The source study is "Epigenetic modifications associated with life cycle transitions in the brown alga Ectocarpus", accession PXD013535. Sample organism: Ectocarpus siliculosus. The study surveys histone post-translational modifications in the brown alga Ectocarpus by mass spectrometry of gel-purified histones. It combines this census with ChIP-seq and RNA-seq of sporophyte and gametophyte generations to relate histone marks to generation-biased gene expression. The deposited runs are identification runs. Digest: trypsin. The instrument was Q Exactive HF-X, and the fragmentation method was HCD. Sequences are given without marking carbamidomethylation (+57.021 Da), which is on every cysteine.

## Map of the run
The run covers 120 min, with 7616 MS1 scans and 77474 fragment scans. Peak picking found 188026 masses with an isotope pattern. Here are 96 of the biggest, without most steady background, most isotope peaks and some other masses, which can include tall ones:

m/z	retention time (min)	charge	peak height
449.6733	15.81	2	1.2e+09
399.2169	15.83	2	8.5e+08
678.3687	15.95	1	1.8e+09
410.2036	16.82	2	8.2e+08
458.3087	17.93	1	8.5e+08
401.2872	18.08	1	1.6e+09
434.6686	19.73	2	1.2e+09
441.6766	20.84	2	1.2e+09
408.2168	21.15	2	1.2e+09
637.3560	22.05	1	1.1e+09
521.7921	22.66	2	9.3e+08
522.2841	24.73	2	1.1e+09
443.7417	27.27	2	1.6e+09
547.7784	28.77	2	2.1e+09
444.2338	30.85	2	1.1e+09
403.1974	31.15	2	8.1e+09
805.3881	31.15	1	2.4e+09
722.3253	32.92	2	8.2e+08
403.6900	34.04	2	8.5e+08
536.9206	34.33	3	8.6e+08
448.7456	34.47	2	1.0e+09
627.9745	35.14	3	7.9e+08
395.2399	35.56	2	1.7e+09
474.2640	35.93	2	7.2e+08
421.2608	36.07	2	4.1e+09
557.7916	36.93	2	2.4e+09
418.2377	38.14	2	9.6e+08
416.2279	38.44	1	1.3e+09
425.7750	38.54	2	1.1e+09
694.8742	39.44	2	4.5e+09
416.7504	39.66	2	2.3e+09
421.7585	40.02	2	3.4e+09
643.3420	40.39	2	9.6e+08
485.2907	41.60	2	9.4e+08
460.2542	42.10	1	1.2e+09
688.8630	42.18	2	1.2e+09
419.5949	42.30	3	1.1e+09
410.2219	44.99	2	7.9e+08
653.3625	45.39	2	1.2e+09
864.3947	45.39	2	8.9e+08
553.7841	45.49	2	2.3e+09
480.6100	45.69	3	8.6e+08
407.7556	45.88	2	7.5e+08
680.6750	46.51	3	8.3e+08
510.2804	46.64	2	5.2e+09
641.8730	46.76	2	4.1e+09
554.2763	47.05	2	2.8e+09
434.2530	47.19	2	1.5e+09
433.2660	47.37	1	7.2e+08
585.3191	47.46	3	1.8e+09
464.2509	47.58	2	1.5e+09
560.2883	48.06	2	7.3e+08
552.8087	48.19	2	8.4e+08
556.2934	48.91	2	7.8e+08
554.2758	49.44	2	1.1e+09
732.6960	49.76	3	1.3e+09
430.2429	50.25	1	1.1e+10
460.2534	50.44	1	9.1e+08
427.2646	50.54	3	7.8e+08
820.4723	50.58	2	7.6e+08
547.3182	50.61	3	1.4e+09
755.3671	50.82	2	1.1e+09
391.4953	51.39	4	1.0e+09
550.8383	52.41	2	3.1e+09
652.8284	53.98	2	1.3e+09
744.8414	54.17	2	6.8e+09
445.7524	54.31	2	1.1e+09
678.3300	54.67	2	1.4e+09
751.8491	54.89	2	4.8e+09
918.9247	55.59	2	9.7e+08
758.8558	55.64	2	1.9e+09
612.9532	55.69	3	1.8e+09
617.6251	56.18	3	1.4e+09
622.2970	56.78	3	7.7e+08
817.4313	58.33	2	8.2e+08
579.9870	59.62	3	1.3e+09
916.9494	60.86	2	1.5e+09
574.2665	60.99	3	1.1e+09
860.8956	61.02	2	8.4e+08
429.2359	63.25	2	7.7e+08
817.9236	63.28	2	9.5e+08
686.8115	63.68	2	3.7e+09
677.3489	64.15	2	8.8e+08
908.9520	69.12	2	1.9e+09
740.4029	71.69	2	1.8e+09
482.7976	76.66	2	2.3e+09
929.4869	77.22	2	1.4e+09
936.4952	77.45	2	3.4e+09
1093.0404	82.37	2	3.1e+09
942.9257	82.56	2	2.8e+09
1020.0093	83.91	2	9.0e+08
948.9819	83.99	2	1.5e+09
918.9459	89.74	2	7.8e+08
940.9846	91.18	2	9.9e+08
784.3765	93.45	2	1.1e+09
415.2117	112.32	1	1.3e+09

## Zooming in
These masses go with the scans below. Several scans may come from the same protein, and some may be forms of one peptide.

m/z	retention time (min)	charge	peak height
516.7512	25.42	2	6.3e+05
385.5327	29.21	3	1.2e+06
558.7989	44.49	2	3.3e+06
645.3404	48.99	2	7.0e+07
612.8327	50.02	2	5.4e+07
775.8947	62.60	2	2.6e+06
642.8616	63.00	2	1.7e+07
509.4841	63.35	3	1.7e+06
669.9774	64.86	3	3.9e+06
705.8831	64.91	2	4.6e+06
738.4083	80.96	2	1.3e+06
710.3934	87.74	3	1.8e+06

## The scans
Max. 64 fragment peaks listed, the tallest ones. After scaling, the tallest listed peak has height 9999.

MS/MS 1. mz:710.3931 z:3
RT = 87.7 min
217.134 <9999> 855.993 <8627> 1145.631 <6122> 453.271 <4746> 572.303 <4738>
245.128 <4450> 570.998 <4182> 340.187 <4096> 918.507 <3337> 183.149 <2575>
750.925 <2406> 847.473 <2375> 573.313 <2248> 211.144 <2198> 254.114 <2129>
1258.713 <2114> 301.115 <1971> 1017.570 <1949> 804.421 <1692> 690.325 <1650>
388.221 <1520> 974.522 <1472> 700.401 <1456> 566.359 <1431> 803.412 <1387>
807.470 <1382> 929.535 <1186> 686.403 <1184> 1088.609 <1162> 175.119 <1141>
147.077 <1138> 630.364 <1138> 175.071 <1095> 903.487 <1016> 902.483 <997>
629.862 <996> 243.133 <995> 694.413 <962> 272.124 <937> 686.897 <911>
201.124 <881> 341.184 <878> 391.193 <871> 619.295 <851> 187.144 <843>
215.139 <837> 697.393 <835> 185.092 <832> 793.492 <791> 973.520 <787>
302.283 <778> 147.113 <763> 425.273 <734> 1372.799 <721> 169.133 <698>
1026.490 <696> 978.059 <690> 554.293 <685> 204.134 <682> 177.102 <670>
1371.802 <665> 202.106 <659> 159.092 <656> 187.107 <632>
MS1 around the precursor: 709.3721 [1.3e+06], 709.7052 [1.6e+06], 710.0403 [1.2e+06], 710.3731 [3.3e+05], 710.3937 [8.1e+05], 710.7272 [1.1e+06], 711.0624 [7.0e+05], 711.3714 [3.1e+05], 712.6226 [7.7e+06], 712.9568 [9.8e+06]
Suggested sequence: SSPFPLELIGAVAFKPSPSGK
Confidence: confident
Competing matches: none close
What each peak is:
- y1, 147.113
- y2, 204.134
- y4, 388.221
- y6, 572.303
- y7, 700.401
- y8, 847.473
- y9, 918.507
- y10, 1017.570
- y11, 1088.609
- y12, 1145.631
- y12++, 573.313
- y13, 1258.713
- y13++, 629.862
- y14, 1371.802
- y14++, 686.403
- y15++, 750.925
- y16++, 807.470
- y17++, 855.993
- y18++, 929.535
- y19++, 978.059
- b2, 175.071
- b3, 272.124
- y2-NH3, 187.107
- y6-H2O, 554.293
- b3-H2O, 254.114
- a2, 147.077
- internal PL-CO, 183.149
- internal SP, 185.092
- internal PL, 211.144
- internal LE-CO, 215.139
- internal PF-CO, 217.134
- internal LE, 243.133
- internal PF, 245.128
- internal PLE, 340.187
- internal PLEL, 453.271
- internal PLELI, 566.359
- internal PFPLEL, 697.393
- y13++ 13C, 630.364
- y14 13C, 1372.799
Likely interfering peptide: GDQINPGSVVSVAVLAEDVEK, charge 3, m/z 709.37; its peaks: b3 301.115, y5 619.295, y7 803.412, y8 902.483, y9 973.520

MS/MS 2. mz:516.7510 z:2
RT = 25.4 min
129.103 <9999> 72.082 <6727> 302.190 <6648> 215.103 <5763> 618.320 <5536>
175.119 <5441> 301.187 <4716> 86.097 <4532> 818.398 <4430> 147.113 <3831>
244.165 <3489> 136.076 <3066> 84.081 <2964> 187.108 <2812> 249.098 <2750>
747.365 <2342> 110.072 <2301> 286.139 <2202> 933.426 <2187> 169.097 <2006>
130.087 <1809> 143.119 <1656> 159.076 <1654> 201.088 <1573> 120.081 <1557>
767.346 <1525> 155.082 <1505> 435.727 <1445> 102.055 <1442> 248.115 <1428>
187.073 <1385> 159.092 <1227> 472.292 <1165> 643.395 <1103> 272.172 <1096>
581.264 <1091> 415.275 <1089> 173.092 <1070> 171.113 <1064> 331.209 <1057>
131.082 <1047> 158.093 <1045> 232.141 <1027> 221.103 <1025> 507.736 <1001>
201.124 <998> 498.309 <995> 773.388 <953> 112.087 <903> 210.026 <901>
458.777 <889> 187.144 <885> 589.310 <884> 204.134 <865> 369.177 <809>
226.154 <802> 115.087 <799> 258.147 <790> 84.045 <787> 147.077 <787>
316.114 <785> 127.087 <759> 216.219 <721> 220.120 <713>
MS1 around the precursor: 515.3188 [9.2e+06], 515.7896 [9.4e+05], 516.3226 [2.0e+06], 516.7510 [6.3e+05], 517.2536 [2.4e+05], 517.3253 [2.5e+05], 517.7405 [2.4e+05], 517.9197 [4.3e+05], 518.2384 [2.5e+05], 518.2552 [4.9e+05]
Suggested sequence: VDAETGEVGR
Confidence: confident
Competing matches: none close
What each peak is:
- y1, 175.119
- y2, 232.141
- y3, 331.209
- y6, 618.320
- y7, 747.365
- y8, 818.398
- y9, 933.426
- b2, 215.103
- b3, 286.139
- y1-NH3, 158.093
- a2, 187.108
- a3, 258.147
- internal DAE, 316.114
- imm V, 72.082
- imm E-H2O, 84.045
- imm E, 102.055
- imm R-NH3, 112.087

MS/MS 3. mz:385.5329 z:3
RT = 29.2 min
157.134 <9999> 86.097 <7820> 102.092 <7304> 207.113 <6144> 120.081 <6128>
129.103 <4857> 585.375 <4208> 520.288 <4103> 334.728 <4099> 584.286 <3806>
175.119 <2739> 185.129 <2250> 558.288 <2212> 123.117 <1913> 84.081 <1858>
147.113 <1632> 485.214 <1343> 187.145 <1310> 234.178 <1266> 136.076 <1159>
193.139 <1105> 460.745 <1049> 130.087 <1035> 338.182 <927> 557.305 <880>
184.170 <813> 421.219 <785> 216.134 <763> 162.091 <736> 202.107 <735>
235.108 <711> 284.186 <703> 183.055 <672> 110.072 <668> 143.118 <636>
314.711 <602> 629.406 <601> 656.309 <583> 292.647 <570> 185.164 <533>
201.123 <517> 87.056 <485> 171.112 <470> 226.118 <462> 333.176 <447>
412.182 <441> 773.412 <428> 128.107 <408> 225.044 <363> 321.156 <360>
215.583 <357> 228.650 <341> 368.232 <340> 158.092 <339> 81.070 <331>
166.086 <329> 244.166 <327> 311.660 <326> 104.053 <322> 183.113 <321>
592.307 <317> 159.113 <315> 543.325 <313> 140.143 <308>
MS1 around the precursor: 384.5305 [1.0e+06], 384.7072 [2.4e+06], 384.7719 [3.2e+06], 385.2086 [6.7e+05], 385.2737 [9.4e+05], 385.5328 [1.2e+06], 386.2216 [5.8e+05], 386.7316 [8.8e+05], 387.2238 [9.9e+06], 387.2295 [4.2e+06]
Suggested sequence: SFFSKPQADK
Confidence: confident
Competing matches: none close
What each peak is:
- y1, 147.113
- y3, 333.176
- y5, 558.288
- y7, 773.412
- y8++, 460.745
- b2, 235.108
- y1-H2O, 129.103
- y1-NH3, 130.087
- a2, 207.113
- imm K-NH3, 84.081
- imm F, 120.081

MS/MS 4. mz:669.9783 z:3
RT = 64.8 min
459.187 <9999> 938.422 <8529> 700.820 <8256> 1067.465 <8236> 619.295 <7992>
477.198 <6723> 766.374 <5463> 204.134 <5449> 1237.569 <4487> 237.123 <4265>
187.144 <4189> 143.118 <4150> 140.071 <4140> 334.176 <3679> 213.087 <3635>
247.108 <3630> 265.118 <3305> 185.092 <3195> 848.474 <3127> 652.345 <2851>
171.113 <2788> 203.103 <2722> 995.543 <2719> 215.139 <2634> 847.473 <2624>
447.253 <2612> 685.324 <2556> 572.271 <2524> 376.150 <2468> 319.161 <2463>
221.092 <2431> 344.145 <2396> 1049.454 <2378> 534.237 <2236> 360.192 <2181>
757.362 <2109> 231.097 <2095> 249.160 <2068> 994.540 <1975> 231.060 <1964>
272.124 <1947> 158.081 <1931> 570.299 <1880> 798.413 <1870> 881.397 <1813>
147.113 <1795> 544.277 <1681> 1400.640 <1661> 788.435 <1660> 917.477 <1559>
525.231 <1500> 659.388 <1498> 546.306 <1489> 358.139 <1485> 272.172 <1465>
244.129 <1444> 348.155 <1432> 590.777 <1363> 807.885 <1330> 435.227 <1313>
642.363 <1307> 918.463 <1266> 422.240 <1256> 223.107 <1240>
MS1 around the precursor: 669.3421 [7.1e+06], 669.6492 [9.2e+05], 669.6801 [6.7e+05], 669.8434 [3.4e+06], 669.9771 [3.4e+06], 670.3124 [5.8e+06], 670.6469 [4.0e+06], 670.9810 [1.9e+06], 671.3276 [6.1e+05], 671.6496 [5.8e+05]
Suggested sequence: no reliable match

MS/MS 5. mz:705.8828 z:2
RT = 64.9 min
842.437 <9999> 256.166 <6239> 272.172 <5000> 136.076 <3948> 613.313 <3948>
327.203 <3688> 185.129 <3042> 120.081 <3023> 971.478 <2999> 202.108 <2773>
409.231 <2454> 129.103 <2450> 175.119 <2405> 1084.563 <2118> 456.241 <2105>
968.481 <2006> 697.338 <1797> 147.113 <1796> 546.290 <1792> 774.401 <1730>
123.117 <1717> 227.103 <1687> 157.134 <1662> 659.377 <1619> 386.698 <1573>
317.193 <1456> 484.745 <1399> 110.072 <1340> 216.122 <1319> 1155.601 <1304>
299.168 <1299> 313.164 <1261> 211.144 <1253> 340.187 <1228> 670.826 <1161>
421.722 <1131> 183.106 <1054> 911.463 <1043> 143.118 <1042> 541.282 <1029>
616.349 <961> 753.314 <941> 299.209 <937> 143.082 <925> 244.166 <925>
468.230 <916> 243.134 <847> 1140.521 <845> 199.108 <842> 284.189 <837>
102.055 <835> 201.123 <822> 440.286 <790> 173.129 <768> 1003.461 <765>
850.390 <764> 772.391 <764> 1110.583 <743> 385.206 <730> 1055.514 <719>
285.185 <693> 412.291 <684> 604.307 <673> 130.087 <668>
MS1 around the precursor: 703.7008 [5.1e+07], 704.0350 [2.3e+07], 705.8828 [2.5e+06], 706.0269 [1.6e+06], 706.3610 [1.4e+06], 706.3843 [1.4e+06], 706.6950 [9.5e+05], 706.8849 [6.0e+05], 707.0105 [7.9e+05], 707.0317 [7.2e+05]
Suggested sequence: AALALEPEALDAAR
Confidence: confident
Competing matches: none close
What each peak is:
- y1, 175.119
- y3, 317.193
- y8, 842.437
- y8++, 421.722
- y9, 971.478
- y10, 1084.563
- y11, 1155.601
- b2, 143.082
- b3, 256.166
- b4, 327.203
- b5, 440.286
- a4, 299.209
- a5, 412.291
- internal LEP, 340.187
- imm E, 102.055

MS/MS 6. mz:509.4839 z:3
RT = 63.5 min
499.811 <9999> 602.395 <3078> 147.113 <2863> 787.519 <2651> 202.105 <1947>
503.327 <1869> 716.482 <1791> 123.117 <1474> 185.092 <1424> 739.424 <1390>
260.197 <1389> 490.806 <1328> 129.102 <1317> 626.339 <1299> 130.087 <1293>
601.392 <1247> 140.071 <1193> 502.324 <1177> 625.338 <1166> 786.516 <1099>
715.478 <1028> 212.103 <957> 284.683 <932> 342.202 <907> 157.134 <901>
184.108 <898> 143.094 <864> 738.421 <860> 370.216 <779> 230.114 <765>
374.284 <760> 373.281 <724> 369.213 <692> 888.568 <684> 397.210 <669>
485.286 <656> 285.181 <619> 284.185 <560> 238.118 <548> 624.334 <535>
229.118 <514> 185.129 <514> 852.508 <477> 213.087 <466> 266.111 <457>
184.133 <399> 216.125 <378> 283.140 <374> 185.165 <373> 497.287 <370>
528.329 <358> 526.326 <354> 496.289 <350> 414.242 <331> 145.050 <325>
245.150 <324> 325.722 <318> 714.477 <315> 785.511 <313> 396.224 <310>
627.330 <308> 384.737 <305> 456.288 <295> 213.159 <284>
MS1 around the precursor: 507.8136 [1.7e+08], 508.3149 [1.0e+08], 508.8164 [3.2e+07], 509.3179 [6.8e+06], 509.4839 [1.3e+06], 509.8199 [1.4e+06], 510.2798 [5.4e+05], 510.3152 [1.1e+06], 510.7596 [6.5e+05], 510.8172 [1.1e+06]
Suggested sequence: unassigned

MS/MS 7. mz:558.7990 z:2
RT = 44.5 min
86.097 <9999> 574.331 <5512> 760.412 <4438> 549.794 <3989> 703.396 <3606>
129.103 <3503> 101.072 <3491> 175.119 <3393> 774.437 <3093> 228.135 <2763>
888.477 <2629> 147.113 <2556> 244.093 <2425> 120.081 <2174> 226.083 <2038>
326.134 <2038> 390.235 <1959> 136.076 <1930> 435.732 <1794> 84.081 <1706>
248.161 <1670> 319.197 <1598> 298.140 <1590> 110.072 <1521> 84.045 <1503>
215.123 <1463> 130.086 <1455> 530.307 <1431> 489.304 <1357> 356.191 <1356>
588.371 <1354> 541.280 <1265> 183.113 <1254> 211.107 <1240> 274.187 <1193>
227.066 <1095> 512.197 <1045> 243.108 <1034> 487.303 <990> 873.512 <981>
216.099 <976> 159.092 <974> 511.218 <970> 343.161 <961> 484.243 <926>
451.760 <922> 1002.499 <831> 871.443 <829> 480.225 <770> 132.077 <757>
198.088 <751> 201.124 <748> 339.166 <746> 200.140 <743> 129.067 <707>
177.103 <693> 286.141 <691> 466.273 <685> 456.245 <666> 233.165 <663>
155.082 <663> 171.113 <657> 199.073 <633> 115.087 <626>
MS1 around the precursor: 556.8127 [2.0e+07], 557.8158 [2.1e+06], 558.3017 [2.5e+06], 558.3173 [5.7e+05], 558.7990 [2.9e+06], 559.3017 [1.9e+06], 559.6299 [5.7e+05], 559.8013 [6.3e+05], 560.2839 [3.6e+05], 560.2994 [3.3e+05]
Suggested sequence: QDVADVVAATK
Confidence: confident
Competing matches: none close
What each peak is:
- y1, 147.113
- y2, 248.161
- y3, 319.197
- y4, 390.235
- y5, 489.304
- y6, 588.371
- y7, 703.396
- y8, 774.437
- y9, 873.512
- b2, 244.093
- b3, 343.161
- y1-H2O, 129.103
- y1-NH3, 130.086
- b2-H2O, 226.083
- b2-NH3, 227.066
- b3-NH3, 326.134
- b5-H2O, 511.218
- b5-NH3, 512.197
- a1, 101.072
- a2, 216.099
- precursor-H2O++, 549.794
- internal DVA, 286.141
- imm Q-NH3, 84.045
- imm K-NH3, 84.081

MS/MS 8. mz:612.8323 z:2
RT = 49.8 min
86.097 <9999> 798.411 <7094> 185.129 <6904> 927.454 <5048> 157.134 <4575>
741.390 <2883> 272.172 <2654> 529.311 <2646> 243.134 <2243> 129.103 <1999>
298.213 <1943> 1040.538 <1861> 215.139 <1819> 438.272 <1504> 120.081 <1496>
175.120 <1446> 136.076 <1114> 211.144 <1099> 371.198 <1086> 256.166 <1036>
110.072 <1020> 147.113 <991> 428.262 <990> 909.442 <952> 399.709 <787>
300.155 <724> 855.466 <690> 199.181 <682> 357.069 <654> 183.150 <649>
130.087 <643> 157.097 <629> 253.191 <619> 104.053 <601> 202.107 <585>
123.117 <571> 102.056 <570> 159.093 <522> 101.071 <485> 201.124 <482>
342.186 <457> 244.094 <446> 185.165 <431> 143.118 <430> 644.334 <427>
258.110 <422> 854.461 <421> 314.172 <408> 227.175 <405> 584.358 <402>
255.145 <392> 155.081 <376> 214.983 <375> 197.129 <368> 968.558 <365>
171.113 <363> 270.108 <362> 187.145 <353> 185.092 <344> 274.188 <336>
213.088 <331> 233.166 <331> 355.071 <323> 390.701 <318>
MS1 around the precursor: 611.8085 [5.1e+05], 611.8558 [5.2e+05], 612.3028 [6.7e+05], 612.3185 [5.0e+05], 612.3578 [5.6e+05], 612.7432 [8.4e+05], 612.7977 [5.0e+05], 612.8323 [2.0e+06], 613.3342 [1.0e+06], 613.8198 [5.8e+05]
Suggested sequence: ALIEGPDTGVPR
Confidence: confident
Competing matches: none close
What each peak is:
- y1, 175.120
- y2, 272.172
- y4, 428.262
- y5, 529.311
- y6, 644.334
- y7, 741.390
- y7++, 371.198
- y8, 798.411
- y8++, 399.709
- y9, 927.454
- y10, 1040.538
- b2, 185.129
- b3, 298.213
- y2-NH3, 255.145
- y8-H2O++, 390.701
- y9-H2O, 909.442
- a2, 157.134
- internal GV-CO, 129.103
- internal GP, 155.081
- internal GV, 157.097
- internal PD-CO, 185.092
- internal VP, 197.129
- internal LI-CO, 199.181
- internal PD, 213.088
- internal IE-CO, 215.139
- internal LI, 227.175
- internal IE, 243.134
- internal GPD, 270.108
- internal IEG, 300.155
- imm L/I, 86.097
- imm E, 102.056

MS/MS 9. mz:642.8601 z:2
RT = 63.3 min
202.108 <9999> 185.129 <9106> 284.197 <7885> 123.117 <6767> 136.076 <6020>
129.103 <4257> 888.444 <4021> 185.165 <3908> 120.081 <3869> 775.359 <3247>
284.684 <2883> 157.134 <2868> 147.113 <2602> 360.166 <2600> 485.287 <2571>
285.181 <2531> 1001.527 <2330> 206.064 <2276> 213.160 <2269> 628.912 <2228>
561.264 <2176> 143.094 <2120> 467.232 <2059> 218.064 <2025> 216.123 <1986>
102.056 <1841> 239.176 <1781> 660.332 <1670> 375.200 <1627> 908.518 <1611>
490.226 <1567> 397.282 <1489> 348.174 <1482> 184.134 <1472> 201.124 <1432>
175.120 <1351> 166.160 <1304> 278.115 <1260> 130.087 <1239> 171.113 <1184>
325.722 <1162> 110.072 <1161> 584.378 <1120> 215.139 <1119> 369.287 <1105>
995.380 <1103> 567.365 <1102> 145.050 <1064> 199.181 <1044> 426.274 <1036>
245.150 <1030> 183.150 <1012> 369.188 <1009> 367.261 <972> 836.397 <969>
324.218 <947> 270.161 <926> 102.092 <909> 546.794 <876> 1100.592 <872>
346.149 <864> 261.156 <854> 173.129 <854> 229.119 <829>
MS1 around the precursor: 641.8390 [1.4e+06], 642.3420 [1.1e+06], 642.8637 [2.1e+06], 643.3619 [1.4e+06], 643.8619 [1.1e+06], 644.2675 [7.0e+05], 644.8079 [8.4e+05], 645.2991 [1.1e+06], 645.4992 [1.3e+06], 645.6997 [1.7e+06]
Suggested sequence: LAVILDVADNNK
Confidence: confident
Competing matches: none close
What each peak is:
- y1, 147.113
- y2, 261.156
- y3, 375.200
- y4, 490.226
- y5, 561.264
- y6, 660.332
- y7, 775.359
- y8, 888.444
- y9, 1001.527
- y10, 1100.592
- b2, 185.129
- b3, 284.197
- b4, 397.282
- y1-H2O, 129.103
- y1-NH3, 130.087
- a2, 157.134
- a4, 369.287

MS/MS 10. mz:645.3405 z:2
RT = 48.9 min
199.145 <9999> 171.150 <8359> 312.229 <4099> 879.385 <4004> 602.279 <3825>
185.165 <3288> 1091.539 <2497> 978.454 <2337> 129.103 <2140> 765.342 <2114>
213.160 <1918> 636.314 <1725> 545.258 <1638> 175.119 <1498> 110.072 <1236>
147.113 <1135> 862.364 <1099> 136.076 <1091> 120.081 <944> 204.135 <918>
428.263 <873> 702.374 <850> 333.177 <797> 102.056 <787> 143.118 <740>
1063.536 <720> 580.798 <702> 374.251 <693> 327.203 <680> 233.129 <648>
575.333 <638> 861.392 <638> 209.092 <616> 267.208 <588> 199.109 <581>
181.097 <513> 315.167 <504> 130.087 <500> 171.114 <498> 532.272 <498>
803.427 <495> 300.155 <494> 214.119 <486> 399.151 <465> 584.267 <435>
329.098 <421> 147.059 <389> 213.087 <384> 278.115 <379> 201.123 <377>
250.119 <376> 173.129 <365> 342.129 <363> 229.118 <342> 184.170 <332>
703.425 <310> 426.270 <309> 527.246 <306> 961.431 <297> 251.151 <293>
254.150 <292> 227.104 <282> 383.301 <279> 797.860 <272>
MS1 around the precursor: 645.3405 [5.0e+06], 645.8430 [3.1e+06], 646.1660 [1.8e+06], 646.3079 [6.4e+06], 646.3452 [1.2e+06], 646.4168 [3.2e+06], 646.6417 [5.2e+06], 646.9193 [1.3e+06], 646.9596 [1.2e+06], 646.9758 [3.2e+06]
Suggested sequence: VVLVNYGPDEGK
Confidence: confident
Competing matches: none close
What each peak is:
- y1, 147.113
- y2, 204.135
- y3, 333.177
- y5, 545.258
- y6, 602.279
- y7, 765.342
- y8, 879.385
- y9, 978.454
- y10, 1091.539
- b2, 199.145
- b3, 312.229
- y1-H2O, 129.103
- y1-NH3, 130.087
- y3-H2O, 315.167
- y5-H2O, 527.246
- y6-H2O, 584.267
- y8-NH3, 862.364
- y9-NH3, 961.431
- a2, 171.150
- internal VL-CO, 185.165
- internal PD, 213.087
- internal VL, 213.160
- internal VN, 214.119
- internal NY-CO, 250.119
- internal NY, 278.115
- internal LVN, 327.203
- internal PDE, 342.129
- internal GPDE, 399.151
- internal VLVN, 426.270
- imm E, 102.056
- imm Y, 136.076

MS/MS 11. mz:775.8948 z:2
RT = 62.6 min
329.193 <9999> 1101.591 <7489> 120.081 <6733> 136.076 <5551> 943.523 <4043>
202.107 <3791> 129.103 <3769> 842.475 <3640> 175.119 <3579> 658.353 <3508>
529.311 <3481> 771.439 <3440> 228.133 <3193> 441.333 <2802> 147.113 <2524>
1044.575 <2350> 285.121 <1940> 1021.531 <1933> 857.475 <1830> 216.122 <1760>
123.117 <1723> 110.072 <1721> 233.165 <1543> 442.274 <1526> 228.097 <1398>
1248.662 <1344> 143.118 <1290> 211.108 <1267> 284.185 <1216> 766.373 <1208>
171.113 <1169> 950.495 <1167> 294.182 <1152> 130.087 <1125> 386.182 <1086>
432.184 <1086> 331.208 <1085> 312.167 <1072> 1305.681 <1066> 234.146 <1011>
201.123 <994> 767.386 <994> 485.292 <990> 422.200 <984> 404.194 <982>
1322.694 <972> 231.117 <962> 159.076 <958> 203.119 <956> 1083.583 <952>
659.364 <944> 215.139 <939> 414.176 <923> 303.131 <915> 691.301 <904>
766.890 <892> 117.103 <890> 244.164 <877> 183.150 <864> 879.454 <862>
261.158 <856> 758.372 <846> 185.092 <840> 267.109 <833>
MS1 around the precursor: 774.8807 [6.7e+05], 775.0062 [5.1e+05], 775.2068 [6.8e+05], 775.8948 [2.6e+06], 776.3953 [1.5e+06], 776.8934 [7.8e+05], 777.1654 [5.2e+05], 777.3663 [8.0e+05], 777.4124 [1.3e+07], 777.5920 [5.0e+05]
Suggested sequence: GSTGFGTTALESLPGR
Confidence: confident
Competing matches: none close
What each peak is:
- y1, 175.119
- y3, 329.193
- y4, 442.274
- y5, 529.311
- y6, 658.353
- y7, 771.439
- y8, 842.475
- y9, 943.523
- y10, 1044.575
- y11, 1101.591
- y12, 1248.662
- y13, 1305.681
- b4, 303.131
- y3-NH3, 312.167
- y11-H2O, 1083.583
- b3-H2O, 228.097
- b4-H2O, 285.121
- b5-H2O, 432.184
- b8-H2O, 691.301
- precursor-H2O++, 766.890
- precursor-NH3++, 767.386
- internal TG, 159.076
- internal SL, 201.123
- imm F, 120.081

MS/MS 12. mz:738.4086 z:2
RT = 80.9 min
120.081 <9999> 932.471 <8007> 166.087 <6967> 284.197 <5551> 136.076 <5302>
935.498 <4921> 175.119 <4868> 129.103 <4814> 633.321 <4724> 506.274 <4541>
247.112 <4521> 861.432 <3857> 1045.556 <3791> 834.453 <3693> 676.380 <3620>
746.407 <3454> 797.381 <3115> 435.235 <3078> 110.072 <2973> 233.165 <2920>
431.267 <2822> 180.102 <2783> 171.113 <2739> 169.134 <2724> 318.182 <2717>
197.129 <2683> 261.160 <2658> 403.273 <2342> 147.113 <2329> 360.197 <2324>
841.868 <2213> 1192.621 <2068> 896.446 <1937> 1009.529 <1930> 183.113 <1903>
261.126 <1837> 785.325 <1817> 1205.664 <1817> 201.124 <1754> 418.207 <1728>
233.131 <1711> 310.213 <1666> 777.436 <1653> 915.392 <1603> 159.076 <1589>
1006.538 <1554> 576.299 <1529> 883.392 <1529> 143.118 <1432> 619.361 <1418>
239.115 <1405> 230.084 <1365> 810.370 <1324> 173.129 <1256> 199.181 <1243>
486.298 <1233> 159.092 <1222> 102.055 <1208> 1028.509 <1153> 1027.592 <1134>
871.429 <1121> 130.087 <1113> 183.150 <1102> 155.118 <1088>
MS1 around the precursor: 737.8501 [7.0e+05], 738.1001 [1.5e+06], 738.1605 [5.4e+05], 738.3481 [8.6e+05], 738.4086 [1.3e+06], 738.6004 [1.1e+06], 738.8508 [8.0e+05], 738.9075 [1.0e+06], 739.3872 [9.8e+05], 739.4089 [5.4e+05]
Suggested sequence: LGLFLADIGGSGEVK
Confidence: confident
Competing matches: none close
What each peak is:
- y1, 147.113
- y6, 576.299
- y7, 633.321
- y8, 746.407
- y9, 861.432
- y10, 932.471
- y11, 1045.556
- y12, 1192.621
- b2, 171.113
- b3, 284.197
- b4, 431.267
- y1-H2O, 129.103
- y1-NH3, 130.087
- a2, 143.118
- a4, 403.273
- internal GLF, 318.182
- imm E, 102.055
- imm F, 120.081

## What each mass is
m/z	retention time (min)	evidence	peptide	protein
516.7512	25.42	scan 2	VDAETGEVGR	acylaminoacyl-peptidase (D7FQR6)
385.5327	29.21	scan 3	SFFSKPQADK	acylaminoacyl-peptidase (D7FQR6)
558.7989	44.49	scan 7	QDVADVVAATK	acylaminoacyl-peptidase (D7FQR6)
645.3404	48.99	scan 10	VVLVNYGPDEGK	Large ribosomal subunit protein eL14 domain-containing protein (D7FI71)
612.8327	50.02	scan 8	ALIEGPDTGVPR	Large ribosomal subunit protein eL14 domain-containing protein (D7FI71)
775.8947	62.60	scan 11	GSTGFGTTALESLPGR	acylaminoacyl-peptidase (D7FQR6)
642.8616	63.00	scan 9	LAVILDVADNNK	Large ribosomal subunit protein eL14 domain-containing protein (D7FI71)
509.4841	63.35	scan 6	not assigned	-
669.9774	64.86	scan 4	not assigned	-
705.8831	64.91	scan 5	AALALEPEALDAAR	acylaminoacyl-peptidase (D7FQR6)
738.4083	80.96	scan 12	LGLFLADIGGSGEVK	acylaminoacyl-peptidase (D7FQR6)
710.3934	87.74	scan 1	SSPFPLELIGAVAFKPSPSGK	acylaminoacyl-peptidase (D7FQR6)

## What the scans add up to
- Scans 1, 2, 3, 5, 7, 11 and 12: 7 peptides of acylaminoacyl-peptidase (Esi_0207_0039, D7FQR6). These scans cover residues 52-72, 150-159, 190-204, 403-412, 587-602 and 606-630 of its 785 residues.
- Scans 8, 9 and 10: 3 peptides of Large ribosomal subunit protein eL14 domain-containing protein (Esi_0118_0023, D7FI71). These scans cover residues 12-47 of its 134 residues.